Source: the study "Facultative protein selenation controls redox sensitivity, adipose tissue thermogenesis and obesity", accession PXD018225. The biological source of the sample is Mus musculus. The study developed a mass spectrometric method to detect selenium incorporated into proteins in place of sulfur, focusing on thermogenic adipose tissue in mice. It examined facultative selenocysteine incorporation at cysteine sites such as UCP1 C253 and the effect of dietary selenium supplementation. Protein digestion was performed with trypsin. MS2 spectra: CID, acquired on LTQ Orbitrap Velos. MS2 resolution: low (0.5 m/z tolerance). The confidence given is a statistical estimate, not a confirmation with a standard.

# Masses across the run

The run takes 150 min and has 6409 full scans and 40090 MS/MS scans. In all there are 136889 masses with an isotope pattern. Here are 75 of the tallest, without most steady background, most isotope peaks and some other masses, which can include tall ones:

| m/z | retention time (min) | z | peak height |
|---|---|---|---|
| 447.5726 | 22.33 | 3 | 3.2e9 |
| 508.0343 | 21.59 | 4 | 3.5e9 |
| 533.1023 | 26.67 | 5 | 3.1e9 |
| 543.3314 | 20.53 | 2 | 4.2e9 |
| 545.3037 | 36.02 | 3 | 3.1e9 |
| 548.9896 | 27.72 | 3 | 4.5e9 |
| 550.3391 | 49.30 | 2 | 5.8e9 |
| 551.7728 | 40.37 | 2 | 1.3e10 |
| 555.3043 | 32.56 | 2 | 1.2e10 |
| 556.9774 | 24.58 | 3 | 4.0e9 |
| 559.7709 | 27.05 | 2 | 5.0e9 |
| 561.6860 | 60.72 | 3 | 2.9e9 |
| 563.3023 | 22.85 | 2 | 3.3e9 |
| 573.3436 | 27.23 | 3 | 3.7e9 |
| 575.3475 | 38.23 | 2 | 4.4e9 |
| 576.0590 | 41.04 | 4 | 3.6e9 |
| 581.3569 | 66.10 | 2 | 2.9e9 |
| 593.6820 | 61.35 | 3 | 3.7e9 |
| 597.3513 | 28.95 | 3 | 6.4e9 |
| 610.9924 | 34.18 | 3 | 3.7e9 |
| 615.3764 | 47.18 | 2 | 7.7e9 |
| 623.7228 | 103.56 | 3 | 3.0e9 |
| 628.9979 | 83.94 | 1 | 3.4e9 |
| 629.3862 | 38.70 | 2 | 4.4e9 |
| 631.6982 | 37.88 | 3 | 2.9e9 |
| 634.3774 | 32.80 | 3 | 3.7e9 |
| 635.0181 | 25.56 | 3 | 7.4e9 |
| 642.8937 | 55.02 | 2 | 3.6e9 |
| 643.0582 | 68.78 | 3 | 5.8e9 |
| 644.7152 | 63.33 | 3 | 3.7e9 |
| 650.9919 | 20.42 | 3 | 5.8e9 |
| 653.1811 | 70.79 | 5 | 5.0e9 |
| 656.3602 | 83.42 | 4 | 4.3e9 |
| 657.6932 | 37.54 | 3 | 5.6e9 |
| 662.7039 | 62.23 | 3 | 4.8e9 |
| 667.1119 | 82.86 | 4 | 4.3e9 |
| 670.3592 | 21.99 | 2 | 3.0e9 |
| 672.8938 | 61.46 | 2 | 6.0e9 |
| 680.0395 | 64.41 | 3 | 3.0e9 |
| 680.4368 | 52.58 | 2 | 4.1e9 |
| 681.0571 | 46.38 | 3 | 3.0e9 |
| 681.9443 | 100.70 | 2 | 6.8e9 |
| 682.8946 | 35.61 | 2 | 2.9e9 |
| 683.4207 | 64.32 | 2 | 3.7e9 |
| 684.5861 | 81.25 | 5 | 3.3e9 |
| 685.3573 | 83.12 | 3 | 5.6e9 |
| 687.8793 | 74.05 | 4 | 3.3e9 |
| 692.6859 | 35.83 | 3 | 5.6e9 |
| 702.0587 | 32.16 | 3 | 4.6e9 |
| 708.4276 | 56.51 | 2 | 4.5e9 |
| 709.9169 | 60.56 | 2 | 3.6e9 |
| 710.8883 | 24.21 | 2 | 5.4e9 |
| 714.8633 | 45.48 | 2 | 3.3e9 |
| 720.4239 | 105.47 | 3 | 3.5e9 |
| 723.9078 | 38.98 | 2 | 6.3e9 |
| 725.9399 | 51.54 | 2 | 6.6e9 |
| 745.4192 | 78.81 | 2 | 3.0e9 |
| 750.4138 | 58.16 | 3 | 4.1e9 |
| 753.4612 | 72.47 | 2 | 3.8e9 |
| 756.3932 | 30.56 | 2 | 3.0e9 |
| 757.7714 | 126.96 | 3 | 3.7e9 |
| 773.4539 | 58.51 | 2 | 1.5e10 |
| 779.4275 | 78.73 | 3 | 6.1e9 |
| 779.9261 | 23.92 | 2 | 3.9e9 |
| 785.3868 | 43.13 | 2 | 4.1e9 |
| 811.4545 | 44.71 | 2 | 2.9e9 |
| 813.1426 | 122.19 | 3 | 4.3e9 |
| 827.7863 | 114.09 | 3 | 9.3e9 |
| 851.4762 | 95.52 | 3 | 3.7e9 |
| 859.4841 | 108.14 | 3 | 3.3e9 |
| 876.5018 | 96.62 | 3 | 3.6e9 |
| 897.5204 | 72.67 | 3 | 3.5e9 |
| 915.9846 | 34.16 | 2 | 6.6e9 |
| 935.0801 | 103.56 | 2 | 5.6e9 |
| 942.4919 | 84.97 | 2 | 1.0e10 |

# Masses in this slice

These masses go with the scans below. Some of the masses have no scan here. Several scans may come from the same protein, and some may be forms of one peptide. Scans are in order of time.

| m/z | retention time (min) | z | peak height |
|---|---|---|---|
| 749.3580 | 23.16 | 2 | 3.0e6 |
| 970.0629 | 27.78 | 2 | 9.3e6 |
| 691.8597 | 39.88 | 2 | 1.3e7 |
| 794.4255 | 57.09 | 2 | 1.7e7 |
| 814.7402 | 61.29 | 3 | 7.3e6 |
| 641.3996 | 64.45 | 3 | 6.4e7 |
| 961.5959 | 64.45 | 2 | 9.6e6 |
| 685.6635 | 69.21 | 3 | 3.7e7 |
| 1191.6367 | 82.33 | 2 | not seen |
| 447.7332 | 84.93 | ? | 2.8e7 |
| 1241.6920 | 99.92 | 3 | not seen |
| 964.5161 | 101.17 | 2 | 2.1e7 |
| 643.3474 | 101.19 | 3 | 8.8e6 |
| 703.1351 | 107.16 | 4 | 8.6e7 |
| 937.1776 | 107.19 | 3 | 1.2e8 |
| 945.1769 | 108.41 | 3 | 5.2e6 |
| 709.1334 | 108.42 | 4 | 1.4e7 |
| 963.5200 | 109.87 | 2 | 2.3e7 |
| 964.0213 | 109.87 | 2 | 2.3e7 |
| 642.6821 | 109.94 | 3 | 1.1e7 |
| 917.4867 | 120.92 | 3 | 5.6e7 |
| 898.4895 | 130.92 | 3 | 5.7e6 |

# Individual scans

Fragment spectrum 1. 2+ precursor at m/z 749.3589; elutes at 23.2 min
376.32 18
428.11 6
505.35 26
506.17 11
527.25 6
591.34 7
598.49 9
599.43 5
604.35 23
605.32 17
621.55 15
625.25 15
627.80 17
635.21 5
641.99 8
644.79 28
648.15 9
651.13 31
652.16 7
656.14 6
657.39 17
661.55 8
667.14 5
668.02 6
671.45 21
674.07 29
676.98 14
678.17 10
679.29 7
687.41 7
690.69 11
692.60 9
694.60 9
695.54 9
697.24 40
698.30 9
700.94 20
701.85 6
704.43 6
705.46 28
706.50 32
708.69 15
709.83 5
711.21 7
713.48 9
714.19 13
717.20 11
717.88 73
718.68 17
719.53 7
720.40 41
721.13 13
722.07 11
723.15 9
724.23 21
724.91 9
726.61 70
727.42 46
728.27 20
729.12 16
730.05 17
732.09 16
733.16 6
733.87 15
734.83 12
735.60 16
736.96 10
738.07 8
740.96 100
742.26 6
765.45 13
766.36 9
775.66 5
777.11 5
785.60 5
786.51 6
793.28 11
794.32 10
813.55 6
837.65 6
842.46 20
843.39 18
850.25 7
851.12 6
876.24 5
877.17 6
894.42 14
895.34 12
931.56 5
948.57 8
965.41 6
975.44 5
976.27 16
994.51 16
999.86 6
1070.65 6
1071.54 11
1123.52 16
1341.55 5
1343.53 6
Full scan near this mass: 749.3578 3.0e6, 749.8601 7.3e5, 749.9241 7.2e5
Proposed peptide: C[Nethylmaleimide]AQC[Nethylmaleimide]HTVEK[TMT6plex]
Assignment confidence: very strong, 99%
Fragment matches:
  376.32 y_1
  428.11 b_3
  505.35 y_2
  506.17 y_2 13C
  604.35 y_3
  656.14 b_4
  687.41 y_4-H2O
  705.46 y_4
  793.28 b_5
  842.46 y_5
  876.24 b_6-H2O
  894.42 b_6
  965.41 a_7
  975.44 b_7-H2O
  1070.65 y_6

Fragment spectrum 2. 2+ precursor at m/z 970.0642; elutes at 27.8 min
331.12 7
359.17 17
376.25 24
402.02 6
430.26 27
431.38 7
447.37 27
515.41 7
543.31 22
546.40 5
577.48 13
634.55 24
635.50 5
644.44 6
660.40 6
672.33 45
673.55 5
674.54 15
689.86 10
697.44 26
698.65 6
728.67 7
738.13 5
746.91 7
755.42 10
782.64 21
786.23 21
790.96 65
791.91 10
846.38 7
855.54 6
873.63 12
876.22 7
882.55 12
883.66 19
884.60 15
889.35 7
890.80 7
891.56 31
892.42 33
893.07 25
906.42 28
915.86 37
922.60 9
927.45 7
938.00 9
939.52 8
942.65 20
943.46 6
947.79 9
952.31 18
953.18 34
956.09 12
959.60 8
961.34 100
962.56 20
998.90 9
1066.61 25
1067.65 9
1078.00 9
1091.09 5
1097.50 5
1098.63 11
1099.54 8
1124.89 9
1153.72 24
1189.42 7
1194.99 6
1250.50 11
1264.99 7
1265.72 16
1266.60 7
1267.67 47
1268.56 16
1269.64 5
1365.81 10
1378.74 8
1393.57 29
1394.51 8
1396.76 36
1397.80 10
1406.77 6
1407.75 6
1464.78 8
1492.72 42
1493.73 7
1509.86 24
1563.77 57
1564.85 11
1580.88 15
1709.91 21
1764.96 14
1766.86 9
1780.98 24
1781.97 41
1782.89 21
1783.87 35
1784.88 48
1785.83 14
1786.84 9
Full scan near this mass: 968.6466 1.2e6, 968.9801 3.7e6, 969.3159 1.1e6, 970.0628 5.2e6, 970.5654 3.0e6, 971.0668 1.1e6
Proposed peptide: [Acetyl]-LTTEPSLGRRNLISLAR
Assignment confidence: weak, 55%
Fragment matches:
  359.17 y_3
  577.48 b_10 2+
  672.33 y_6
  786.23 y_7
  790.96 b_14 2+
  892.42 y_16 2+
  942.65 y_8
  943.46 y_8 13C
  961.34 prec-H2O 2+
  1098.63 y_9
  1099.54 y_9 13C
  1153.72 b_10
  1250.50 b_11-NH3
  1267.67 b_11
  1580.88 b_14
  1764.96 b_16
  1766.86 y_16-NH3
  1783.87 y_16
  1784.88 y_16 13C

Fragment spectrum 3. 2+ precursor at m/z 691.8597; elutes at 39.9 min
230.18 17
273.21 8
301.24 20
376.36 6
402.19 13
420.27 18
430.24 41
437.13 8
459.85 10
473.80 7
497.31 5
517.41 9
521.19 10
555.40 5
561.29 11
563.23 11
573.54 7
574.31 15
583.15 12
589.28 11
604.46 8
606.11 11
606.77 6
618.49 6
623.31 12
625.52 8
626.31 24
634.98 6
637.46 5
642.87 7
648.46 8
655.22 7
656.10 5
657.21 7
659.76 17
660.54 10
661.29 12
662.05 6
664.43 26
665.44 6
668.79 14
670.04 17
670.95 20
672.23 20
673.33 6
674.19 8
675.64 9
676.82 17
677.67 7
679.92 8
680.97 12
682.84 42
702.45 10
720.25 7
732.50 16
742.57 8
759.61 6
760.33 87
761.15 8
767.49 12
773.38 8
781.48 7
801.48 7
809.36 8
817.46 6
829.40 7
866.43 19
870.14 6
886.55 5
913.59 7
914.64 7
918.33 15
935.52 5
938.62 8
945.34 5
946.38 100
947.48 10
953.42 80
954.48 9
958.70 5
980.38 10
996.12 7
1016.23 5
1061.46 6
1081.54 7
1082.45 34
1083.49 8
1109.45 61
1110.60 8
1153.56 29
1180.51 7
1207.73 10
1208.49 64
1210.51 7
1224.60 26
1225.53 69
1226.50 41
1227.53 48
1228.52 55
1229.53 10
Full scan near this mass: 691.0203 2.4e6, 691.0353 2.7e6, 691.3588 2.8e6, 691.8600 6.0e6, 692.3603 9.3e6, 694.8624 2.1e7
Proposed peptide: [TMT6plex]-AESGWWYVR
Assignment confidence: very strong, 99%
Fragment matches:
  273.21 a_1
  301.24 b_1
  402.19 a_2
  430.24 b_2
  437.13 y_3
  574.31 b_4
  623.31 y_4
  682.84 prec-H2O 2+
  760.33 b_5
  761.15 b_5 13C
  809.36 y_5
  866.43 y_6
  946.38 b_6
  947.48 b_6 13C
  953.42 y_7
  954.48 y_7 13C
  1081.54 a_7
  1082.45 y_8
  1083.49 y_8 13C
  1109.45 b_7
  1110.60 b_7 13C
  1180.51 a_8
  1208.49 b_8

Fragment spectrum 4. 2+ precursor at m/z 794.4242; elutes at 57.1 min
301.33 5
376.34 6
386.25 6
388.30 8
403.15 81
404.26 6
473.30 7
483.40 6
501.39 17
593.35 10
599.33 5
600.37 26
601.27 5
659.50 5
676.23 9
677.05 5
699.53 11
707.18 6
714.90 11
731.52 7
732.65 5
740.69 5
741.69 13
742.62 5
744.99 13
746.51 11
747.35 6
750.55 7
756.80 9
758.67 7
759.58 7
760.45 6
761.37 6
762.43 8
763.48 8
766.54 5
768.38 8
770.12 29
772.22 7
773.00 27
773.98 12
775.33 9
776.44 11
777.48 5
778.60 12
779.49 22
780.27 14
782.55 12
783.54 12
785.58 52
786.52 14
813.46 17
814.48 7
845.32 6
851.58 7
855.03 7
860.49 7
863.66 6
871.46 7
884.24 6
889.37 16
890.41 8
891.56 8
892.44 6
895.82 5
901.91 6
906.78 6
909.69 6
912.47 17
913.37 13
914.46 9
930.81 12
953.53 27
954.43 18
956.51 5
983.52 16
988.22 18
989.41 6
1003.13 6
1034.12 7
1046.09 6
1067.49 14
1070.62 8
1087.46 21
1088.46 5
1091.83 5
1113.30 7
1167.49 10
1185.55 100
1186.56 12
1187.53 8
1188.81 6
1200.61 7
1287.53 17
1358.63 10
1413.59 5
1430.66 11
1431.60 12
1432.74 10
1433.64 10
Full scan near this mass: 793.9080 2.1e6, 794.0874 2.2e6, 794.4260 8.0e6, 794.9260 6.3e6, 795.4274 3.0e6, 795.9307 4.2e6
Proposed peptide: [TMT6plex]-ASLVVNVASDC[Nethylmaleimide]R
Assignment confidence: very strong, 99%
Fragment matches:
  388.30 b_2 or y_6 2+
  403.15 y_2
  404.26 y_2 13C
  473.30 a_3
  483.40 b_3-H2O
  501.39 b_3
  600.37 b_4
  601.27 b_4 13C
  676.23 y_5
  699.53 b_5
  775.33 y_6
  785.58 prec-H2O 2+
  813.46 b_6
  814.48 b_6 13C
  889.37 y_7
  890.41 y_7 13C
  912.47 b_7
  913.37 b_7 13C
  983.52 b_8
  1070.62 b_9
  1087.46 y_9
  1088.46 y_9 13C
  1185.55 b_10
  1186.56 b_10 13C
  1200.61 y_10
  1287.53 y_11
  1413.59 b_11

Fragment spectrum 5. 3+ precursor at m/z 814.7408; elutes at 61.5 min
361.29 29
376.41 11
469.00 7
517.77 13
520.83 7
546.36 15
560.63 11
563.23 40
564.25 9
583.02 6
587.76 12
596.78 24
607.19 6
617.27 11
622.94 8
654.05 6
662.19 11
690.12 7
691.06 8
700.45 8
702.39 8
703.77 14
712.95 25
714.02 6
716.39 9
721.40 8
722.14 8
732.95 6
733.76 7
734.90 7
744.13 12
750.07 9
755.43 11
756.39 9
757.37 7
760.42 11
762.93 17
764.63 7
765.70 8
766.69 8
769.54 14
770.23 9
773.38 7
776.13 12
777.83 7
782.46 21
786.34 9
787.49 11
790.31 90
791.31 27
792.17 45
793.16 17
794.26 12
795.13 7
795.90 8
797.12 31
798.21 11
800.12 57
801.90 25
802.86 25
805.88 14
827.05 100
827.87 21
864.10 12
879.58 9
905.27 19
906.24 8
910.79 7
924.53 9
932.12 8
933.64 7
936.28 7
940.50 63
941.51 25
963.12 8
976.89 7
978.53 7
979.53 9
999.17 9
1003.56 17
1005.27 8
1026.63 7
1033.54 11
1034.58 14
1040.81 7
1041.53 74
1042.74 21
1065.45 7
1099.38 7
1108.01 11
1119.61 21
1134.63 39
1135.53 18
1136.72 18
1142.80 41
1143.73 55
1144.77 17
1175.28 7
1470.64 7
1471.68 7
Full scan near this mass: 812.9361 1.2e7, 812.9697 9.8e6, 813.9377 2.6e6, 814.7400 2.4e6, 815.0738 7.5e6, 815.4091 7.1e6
Proposed peptide: [TMT6plex]-SMDK[TMT6plex]NGTMTIDWNEWR
Assignment confidence: very strong, 99%
Fragment matches:
  361.29 y_2
  517.77 b_5 2+
  546.36 b_6 2+
  560.63 y_8 2+
  563.23 b_3
  564.25 b_3 13C
  596.78 b_7 2+
  662.19 b_8 2+
  712.95 b_9 2+
  760.42 b_10-H2O 2+
  769.54 b_10 2+
  773.38 y_5-NH3
  790.31 y_5
  791.31 y_5 13C
  827.05 b_11 2+
  905.27 y_6
  906.24 y_6 13C
  940.50 y_13 2+
  976.89 b_13 2+
  1034.58 b_5
  1041.53 b_14 2+
  1119.61 y_8
  1134.63 b_15 2+

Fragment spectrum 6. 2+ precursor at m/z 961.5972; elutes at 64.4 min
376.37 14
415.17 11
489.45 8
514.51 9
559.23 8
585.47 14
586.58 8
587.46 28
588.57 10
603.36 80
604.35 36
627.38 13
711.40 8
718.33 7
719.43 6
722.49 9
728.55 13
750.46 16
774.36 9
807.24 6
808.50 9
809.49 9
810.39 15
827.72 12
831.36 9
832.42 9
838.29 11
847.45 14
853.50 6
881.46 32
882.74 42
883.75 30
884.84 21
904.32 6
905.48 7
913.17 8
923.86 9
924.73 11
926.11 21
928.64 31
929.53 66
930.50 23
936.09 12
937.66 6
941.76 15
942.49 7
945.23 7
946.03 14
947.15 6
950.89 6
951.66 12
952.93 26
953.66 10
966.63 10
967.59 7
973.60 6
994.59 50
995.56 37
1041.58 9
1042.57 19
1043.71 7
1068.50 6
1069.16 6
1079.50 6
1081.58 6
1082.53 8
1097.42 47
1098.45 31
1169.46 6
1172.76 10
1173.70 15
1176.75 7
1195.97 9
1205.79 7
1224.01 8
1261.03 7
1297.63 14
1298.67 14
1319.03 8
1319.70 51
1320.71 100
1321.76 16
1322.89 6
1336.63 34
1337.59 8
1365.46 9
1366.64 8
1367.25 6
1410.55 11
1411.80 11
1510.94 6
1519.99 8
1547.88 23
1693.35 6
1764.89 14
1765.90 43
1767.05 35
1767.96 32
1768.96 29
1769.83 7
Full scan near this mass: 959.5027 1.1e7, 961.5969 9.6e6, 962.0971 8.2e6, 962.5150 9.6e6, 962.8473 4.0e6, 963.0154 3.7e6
Proposed peptide: [TMT6plex]-K[TMT6plex]YMLPLDNLK[TMT6plex]
Assignment confidence: very strong, 99%
Fragment matches:
  376.37 y_1
  489.45 y_2
  587.46 b_1
  588.57 b_1 13C
  603.36 y_3
  604.35 y_3 13C
  718.33 y_4
  722.49 a_2
  750.46 b_2
  831.36 y_5
  853.50 a_3
  881.46 b_3
  928.64 y_6
  966.63 a_4
  994.59 b_4
  995.56 b_4 13C
  1041.58 y_7
  1172.76 y_8
  1176.75 a_6
  1319.70 b_7

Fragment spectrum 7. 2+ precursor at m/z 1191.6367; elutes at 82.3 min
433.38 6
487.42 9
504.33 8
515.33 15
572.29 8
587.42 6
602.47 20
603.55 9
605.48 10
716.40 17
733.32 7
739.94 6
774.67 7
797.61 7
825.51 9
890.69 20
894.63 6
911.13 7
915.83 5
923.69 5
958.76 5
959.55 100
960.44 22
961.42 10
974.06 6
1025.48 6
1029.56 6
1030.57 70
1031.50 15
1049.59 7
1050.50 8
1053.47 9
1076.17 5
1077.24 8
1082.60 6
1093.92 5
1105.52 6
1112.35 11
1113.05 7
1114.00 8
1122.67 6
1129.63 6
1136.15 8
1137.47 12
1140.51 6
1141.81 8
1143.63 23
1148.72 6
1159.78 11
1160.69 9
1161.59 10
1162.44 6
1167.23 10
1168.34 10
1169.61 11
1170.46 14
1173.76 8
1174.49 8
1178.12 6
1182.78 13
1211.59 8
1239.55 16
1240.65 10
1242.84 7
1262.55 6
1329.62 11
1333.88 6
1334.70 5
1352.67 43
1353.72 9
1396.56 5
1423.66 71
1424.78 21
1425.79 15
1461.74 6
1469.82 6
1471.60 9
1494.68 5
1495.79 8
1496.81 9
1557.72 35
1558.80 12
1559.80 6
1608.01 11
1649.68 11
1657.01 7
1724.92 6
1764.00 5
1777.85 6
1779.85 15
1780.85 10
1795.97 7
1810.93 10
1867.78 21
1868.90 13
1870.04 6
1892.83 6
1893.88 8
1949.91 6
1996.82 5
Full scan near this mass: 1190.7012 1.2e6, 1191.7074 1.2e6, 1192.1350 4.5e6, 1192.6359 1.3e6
Proposed peptide: [TMT6plex]-VGEGPGVC[Nethylmaleimide]WLAPEQTAGK[TMT6plex]
Assignment confidence: very strong, 99%
Fragment matches:
  433.38 y_2
  487.42 a_3 or y_3-NH3
  504.33 y_3
  515.33 b_3
  572.29 b_4
  587.42 y_4-H2O
  605.48 y_4
  716.40 y_5-NH3
  733.32 y_5
  825.51 b_7
  959.55 y_7
  960.44 y_7 13C
  1025.48 a_8
  1030.57 y_8
  1031.50 y_8 13C
  1053.47 b_8
  1143.63 y_9
  1182.78 prec-H2O 2+
  1211.59 a_9
  1239.55 b_9
  1240.65 b_9 13C
  1329.62 y_10
  1352.67 b_10
  1353.72 b_10 13C
  1423.66 b_11
  1424.78 b_11 13C
  1557.72 y_11
  1558.80 y_11 13C
  1649.68 b_13
  1777.85 b_14
  1810.93 y_14
  1867.78 y_15
  1868.90 y_15 13C
  1949.91 b_16
  1996.82 y_16

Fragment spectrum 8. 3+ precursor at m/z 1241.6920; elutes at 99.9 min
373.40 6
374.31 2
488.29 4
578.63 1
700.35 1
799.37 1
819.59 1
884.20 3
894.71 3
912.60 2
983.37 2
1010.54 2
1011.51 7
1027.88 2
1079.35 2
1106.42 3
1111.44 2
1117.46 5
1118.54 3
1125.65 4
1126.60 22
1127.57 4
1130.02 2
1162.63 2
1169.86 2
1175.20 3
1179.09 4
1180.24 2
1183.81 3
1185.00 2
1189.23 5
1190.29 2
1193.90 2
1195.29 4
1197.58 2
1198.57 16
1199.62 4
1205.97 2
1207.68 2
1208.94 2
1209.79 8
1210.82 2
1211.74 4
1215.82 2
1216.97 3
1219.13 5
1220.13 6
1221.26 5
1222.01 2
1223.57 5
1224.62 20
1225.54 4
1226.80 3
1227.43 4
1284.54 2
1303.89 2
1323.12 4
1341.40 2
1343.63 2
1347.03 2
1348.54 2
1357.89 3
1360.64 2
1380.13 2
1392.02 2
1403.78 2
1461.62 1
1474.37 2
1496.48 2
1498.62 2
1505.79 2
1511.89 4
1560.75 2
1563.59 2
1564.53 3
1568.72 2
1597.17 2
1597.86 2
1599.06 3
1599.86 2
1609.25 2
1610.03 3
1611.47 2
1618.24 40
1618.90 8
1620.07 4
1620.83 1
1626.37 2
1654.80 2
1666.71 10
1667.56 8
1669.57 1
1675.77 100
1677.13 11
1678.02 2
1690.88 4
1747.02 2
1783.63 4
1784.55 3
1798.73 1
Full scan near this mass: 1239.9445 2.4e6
Proposed peptide: [TMT6plex]-LQSQLLSLEK[TMT6plex]EVEEYK[TMT6plex]NFRPDDPTR at M+1
Assignment confidence: very strong, 98%
Fragment matches:
  373.40 y_3
  374.31 y_3 13C
  488.29 y_4
  884.20 y_12 2+
  912.60 b_6
  1224.62 b_9-NH3
  1225.54 b_9-NH3 13C
  1511.89 b_19 2+
  1599.06 b_10
  1599.86 b_10 13C
  1618.24 b_21 2+
  1666.71 b_22-H2O 2+
  1675.77 b_22 2+

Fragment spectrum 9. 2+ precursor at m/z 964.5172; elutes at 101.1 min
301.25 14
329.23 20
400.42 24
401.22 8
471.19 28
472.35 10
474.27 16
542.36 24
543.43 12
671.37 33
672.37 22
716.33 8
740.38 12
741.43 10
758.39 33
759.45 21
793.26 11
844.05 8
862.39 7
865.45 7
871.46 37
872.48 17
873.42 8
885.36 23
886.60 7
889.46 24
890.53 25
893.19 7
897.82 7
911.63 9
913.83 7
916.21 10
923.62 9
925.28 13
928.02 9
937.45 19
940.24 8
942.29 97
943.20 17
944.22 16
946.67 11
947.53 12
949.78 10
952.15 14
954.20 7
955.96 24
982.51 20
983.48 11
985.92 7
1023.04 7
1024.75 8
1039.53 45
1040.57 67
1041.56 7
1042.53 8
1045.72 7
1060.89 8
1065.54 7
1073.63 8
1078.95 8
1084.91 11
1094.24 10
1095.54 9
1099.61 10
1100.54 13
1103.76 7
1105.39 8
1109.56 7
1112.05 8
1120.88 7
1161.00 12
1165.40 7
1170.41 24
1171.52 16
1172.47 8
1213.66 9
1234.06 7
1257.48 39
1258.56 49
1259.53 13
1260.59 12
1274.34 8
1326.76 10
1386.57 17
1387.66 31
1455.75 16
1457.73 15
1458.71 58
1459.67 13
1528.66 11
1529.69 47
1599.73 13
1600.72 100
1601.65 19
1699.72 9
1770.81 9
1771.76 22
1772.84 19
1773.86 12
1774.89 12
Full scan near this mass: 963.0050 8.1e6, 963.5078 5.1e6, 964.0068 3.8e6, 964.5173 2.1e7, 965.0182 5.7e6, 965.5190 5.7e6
Proposed peptide: [TMT6plex]-VAAAESMPLLLEC[Nethylmaleimide]AR
Assignment confidence: very strong, 99%
Fragment matches:
  301.25 a_1
  329.23 b_1
  471.19 b_3
  472.35 b_3 13C
  474.27 y_3
  542.36 b_4
  543.43 b_4 13C
  671.37 b_5
  716.33 y_5
  740.38 b_6-H2O
  758.39 b_6
  759.45 b_6 13C
  871.46 b_7-H2O
  872.48 b_7-H2O 13C
  889.46 b_7
  942.29 y_7
  943.20 y_7 13C
  1039.53 y_8
  1099.61 b_9
  1257.48 y_10
  1386.57 y_11
  1457.73 y_12
  1528.66 y_13
  1599.73 y_14

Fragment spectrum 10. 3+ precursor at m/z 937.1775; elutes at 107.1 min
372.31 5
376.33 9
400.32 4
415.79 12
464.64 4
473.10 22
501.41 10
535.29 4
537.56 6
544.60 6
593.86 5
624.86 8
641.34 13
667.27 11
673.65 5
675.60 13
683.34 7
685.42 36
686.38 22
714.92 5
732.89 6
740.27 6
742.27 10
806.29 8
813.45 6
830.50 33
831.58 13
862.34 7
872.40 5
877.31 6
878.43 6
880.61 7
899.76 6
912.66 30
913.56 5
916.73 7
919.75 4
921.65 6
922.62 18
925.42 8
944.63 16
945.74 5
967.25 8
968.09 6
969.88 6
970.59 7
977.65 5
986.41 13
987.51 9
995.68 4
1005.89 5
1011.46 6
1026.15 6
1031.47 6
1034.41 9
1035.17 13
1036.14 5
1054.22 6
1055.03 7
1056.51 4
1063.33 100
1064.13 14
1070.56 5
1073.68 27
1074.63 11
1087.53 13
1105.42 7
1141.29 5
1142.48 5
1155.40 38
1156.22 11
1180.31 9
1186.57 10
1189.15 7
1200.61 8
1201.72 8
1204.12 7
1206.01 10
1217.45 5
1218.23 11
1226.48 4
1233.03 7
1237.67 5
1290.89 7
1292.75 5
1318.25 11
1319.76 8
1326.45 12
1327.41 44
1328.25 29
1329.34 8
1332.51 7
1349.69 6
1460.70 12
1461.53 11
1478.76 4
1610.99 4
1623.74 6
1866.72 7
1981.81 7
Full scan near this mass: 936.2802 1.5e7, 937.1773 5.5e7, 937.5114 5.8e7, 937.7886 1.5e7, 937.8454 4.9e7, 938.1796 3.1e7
Proposed peptide: [TMT6plex]-GITW[Oxidation]GE[Dehydrated]DTLMEYLENPK[TMT6plex]K[TMT6plex]
Assignment confidence: strong, 90%
Fragment matches:
  372.31 a_2
  376.33 y_1
  400.32 b_2
  415.79 y_3 2+
  473.10 y_4 2+
  501.41 b_3
  593.86 y_6 2+
  675.60 y_7 2+
  685.42 b_4-H2O
  830.50 y_3
  831.58 y_3 13C
  912.66 y_11 2+
  944.63 y_4
  945.74 y_4 13C
  986.41 b_7
  987.51 b_7 13C
  1054.22 y_14 2+
  1073.68 y_5
  1074.63 y_5 13C
  1087.53 b_8
  1155.40 y_15 2+
  1200.61 b_9
  1201.72 b_9 13C
  1206.01 y_16 2+
  1349.69 y_7
  1460.70 b_11
  1461.53 b_11 13C
  1478.76 y_8
  1623.74 b_12

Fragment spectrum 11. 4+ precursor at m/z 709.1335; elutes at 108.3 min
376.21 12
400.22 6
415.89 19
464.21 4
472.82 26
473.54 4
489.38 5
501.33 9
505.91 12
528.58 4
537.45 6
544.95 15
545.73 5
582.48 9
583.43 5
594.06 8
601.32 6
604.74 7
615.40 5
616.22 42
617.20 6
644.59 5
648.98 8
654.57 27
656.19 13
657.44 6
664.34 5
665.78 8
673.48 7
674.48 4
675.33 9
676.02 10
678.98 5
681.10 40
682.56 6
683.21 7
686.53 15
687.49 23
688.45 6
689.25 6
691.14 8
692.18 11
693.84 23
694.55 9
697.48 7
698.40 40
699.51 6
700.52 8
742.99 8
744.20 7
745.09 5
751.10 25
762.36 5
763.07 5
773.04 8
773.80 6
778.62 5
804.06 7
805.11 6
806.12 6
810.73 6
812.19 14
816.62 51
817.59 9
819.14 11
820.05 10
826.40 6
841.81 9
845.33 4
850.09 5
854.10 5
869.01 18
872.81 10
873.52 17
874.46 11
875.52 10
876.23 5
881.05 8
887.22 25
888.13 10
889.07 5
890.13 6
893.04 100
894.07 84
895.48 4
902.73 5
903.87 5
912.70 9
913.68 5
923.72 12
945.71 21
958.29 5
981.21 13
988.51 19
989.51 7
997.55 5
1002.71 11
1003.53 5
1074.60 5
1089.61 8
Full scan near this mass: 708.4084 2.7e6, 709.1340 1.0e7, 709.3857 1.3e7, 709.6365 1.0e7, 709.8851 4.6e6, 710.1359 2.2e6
Compared with scan 10, the neutral mass is about 23.99 Da heavier. Shared peaks include scan 10's b_2, b_3, y_1, y_3 2+ and y_4 2+.
Proposed peptide: [TMT6plex]-GITWGEDTLMEYLENPK[TMT6plex]K[TMT6plex], carrying a sodium ion in place of a proton (+21.982 Da) at an undetermined site
Assignment confidence: strong, 90%
Fragment matches:
  376.21 y_1
  400.22 b_2
  415.89 y_3 2+
  472.82 y_4 2+
  501.33 b_3
  544.95 y_9 3+
  616.22 y_11 3+
  654.57 y_12 3+
  687.49 b_4
  688.45 b_4 13C
  742.99 b_11 2+
  751.10 y_8 2+
  816.62 y_9 2+
  873.52 b_6
  874.46 b_6 13C
  923.72 y_11 2+
  945.71 b_14 2+
  981.21 y_12 2+
  988.51 b_7
  989.51 b_7 13C
  1002.71 b_15 2+
  1089.61 b_8

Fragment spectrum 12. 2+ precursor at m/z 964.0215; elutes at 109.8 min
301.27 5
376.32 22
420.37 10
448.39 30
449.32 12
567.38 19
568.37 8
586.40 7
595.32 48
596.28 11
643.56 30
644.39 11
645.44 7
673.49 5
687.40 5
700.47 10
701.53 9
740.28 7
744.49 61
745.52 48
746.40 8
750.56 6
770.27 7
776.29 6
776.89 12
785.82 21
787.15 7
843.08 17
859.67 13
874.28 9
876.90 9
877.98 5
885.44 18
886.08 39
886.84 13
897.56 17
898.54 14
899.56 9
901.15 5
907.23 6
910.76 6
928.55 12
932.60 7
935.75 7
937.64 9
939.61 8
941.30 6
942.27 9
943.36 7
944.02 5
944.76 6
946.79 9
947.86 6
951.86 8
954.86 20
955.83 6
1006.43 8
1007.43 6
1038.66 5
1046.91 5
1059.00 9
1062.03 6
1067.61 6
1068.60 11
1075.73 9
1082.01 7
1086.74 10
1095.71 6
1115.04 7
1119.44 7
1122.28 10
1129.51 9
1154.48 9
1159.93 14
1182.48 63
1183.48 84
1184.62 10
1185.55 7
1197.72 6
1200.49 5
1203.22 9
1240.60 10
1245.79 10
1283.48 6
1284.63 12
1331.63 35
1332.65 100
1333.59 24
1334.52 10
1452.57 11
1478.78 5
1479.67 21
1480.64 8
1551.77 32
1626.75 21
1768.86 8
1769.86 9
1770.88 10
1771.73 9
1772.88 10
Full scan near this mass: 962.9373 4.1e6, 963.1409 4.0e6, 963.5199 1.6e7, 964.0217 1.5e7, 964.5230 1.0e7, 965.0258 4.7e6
Proposed peptide: [TMT6plex]-AFFPC[Nethylmaleimide]FDTPAVK[TMT6plex] at M+1
Assignment confidence: very strong, 99%
Fragment matches:
  301.27 b_1
  376.32 y_1
  420.37 a_2
  448.39 b_2
  449.32 b_2 13C
  567.38 a_3
  595.32 b_3
  596.28 b_3 13C
  643.56 y_4
  644.39 y_4 13C
  744.49 y_5
  859.67 y_6
  954.86 prec-H2O 2+
  1006.43 y_7
  1007.43 y_7 13C
  1067.61 b_6
  1182.48 b_7
  1283.48 b_8
  1331.63 y_9
  1478.78 y_10

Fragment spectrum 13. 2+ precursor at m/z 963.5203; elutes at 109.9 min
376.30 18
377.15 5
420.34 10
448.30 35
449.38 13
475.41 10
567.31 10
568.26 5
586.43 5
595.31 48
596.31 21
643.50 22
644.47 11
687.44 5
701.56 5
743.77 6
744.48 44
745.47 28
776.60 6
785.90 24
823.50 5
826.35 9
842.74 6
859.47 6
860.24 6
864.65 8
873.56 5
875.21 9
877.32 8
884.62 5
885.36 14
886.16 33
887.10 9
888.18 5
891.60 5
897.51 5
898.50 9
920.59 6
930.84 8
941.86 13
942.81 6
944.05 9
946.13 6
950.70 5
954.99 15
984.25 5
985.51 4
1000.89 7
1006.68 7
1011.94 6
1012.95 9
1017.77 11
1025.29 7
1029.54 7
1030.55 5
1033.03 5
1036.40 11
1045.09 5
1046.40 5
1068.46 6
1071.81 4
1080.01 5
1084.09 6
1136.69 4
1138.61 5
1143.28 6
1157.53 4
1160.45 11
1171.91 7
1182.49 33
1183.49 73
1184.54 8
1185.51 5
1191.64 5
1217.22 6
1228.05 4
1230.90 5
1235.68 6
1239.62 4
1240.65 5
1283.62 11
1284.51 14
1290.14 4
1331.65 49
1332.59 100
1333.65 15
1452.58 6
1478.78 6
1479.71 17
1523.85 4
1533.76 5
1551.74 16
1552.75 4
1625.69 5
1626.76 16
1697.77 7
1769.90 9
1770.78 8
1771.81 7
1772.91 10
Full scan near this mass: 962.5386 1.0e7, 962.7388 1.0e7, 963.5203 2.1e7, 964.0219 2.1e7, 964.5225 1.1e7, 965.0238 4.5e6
Proposed peptide: [TMT6plex]-AFFPC[Nethylmaleimide]FDTPAVK[TMT6plex]
Assignment confidence: very strong, 99%
Fragment matches:
  376.30 y_1
  377.15 y_1 13C
  420.34 a_2
  448.30 b_2
  449.38 b_2 13C
  475.41 y_2
  567.31 a_3
  595.31 b_3
  596.31 b_3 13C
  643.50 y_4
  644.47 y_4 13C
  744.48 y_5
  859.47 y_6
  920.59 b_5
  1006.68 y_7
  1182.49 b_7
  1283.62 b_8
  1331.65 y_9
  1478.78 y_10

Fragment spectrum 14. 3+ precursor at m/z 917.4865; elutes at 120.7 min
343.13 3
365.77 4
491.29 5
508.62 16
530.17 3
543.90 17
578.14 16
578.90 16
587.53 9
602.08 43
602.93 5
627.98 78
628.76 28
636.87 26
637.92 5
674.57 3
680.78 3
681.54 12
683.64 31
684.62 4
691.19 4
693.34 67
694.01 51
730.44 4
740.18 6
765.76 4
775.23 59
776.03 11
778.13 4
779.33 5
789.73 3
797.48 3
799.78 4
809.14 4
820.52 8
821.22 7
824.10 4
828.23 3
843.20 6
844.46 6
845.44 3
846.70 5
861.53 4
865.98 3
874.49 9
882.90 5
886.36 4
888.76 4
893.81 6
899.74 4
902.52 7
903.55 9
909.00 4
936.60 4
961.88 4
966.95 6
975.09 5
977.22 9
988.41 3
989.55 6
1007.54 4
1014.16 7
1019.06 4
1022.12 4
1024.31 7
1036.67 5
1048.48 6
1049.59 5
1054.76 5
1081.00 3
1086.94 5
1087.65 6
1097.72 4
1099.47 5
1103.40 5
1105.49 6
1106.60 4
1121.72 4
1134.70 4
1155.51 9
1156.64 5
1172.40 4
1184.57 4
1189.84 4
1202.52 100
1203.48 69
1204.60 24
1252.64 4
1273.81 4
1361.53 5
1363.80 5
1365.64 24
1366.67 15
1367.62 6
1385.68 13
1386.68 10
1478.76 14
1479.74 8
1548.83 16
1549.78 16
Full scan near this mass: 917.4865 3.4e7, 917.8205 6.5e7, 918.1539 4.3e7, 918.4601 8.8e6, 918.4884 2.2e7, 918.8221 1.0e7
Proposed peptide: [TMT6plex]-SINSVDGLASVLYPGC[Nethylmaleimide]DTLDK[TMT6plex]
Assignment confidence: very strong, 99%
Fragment matches:
  491.29 y_2
  543.90 b_9 2+
  587.53 b_10 2+
  602.08 y_8 2+
  627.98 b_11-H2O 2+
  636.87 b_11 2+
  683.64 y_9 2+
  693.34 b_12 2+
  730.44 b_5
  775.23 b_13 2+
  820.52 y_5
  874.49 a_7
  902.52 b_7
  1048.48 y_6
  1049.59 y_6 13C
  1105.49 y_7
  1106.60 y_7 13C
  1155.51 b_10-H2O
  1156.64 b_10-H2O 13C
  1184.57 y_8-H2O
  1202.52 y_8
  1203.48 y_8 13C
  1365.64 y_9
  1366.67 y_9 13C
  1385.68 b_12
  1386.68 b_12 13C
  1478.76 y_10
  1479.74 y_10 13C
  1548.83 b_13
  1549.78 b_13 13C

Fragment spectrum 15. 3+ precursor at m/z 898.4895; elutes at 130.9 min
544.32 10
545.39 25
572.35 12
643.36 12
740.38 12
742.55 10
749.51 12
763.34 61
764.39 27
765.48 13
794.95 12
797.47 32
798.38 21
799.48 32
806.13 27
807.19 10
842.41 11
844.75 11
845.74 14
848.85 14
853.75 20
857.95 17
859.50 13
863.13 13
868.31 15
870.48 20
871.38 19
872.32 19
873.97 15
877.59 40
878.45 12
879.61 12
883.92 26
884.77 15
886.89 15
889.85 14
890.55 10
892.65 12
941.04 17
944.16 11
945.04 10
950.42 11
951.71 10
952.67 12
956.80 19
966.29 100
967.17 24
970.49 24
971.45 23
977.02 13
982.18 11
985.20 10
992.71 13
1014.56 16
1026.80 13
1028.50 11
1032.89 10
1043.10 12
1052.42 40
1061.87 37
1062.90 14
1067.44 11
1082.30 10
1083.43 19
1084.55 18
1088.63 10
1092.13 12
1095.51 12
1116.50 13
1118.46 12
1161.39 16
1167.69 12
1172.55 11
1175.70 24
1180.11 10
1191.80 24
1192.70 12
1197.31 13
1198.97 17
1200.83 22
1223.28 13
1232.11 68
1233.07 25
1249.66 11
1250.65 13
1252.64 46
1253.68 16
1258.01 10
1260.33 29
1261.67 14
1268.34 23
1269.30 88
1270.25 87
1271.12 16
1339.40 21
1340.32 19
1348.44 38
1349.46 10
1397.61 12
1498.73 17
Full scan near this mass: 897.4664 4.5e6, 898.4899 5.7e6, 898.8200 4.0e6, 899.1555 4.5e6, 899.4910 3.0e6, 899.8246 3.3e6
Proposed peptide: [TMT6plex]-DNIAC[Nethylmaleimide]VILTFK[TMT6plex]EPFGTEGR
Assignment confidence: very strong, 99%
Fragment matches:
  544.32 a_3
  572.35 b_3
  643.36 b_4
  749.51 y_11 2+
  763.34 y_7
  764.39 y_7 13C
  806.13 y_12 2+
  966.29 b_12 2+
  970.49 b_6
  1014.56 b_13 2+
  1061.87 y_16 2+
  1083.43 b_7
  1232.11 b_17 2+
  1249.66 y_9
  1260.33 b_18 2+

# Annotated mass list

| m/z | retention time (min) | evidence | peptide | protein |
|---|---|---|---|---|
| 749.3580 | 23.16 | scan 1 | C[Nethylmaleimide]AQC[Nethylmaleimide]HTVEK[TMT6plex] | Cycs (or a close relative) |
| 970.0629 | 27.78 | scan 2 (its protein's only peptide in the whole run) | [Acetyl]-LTTEPSLGRRNLISLAR (uncertain) | Ppp1r36dn, if the peptide is right (rests on one peptide) |
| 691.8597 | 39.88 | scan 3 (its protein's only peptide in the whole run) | [TMT6plex]-AESGWWYVR | Sh3pxd2a (rests on one peptide) |
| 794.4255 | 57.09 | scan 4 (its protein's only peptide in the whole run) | [TMT6plex]-ASLVVNVASDC[Nethylmaleimide]R | Gpx8 (rests on one peptide) |
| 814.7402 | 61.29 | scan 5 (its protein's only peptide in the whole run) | [TMT6plex]-SMDK[TMT6plex]NGTMTIDWNEWR | Slc25a25 (rests on one peptide) |
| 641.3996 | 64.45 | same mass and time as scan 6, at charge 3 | [TMT6plex]-K[TMT6plex]YMLPLDNLK[TMT6plex] | Dnm2 (or a close relative) |
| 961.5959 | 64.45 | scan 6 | [TMT6plex]-K[TMT6plex]YMLPLDNLK[TMT6plex] | Dnm2 (or a close relative) |
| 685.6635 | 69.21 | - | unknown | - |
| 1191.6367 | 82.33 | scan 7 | [TMT6plex]-VGEGPGVC[Nethylmaleimide]WLAPEQTAGK[TMT6plex] | Rnpep |
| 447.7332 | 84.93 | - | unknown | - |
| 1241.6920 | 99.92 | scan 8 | [TMT6plex]-LQSQLLSLEK[TMT6plex]EVEEYK[TMT6plex]NFRPDDPTR at M+1 | Dnm2 |
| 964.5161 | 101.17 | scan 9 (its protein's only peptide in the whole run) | [TMT6plex]-VAAAESMPLLLEC[Nethylmaleimide]AR | Ipo5 (rests on one peptide) |
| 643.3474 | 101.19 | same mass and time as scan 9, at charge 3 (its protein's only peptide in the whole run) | [TMT6plex]-VAAAESMPLLLEC[Nethylmaleimide]AR | Ipo5 (rests on one peptide) |
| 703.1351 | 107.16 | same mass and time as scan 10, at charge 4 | [TMT6plex]-GITW[Oxidation]GE[Dehydrated]DTLMEYLENPK[TMT6plex]K[TMT6plex] | Cycs |
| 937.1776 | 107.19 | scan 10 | [TMT6plex]-GITW[Oxidation]GE[Dehydrated]DTLMEYLENPK[TMT6plex]K[TMT6plex] | Cycs |
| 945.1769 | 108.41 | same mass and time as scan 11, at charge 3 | [TMT6plex]-GITWGEDTLMEYLENPK[TMT6plex]K[TMT6plex] plus a sodium ion in place of a proton (+21.982 Da), site not determined | Cycs |
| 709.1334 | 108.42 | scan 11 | [TMT6plex]-GITWGEDTLMEYLENPK[TMT6plex]K[TMT6plex] + a sodium ion in place of a proton (+21.982 Da) (site open) | Cycs |
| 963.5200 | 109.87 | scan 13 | [TMT6plex]-AFFPC[Nethylmaleimide]FDTPAVK[TMT6plex] | Rnpep |
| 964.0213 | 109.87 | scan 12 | [TMT6plex]-AFFPC[Nethylmaleimide]FDTPAVK[TMT6plex] at M+1 | Rnpep |
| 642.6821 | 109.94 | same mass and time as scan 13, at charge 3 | [TMT6plex]-AFFPC[Nethylmaleimide]FDTPAVK[TMT6plex] | Rnpep |
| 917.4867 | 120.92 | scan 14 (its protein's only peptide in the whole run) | [TMT6plex]-SINSVDGLASVLYPGC[Nethylmaleimide]DTLDK[TMT6plex] | Acsl3 (rests on one peptide) |
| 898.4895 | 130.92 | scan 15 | [TMT6plex]-DNIAC[Nethylmaleimide]VILTFK[TMT6plex]EPFGTEGR | G6pdx |

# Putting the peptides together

- Scans 1, 10 and 11: 2 peptides of Cytochrome c, somatic (Cycs, P62897). These scans cover residues 15-23 and 57-74 of its 105 residues. 1 of the peptides could also come from a close relative.
- Scans 6 and 8: 2 peptides of Dynamin-2 (Dnm2, P39054). These scans cover residues 300-324 and 562-571 of its 870 residues. 1 of the peptides could also come from a close relative.
- Scans 7, 12 and 13: 2 peptides of Aminopeptidase B (Rnpep, Q8VCT3). These scans cover residues 144-161 and 177-188 of its 650 residues.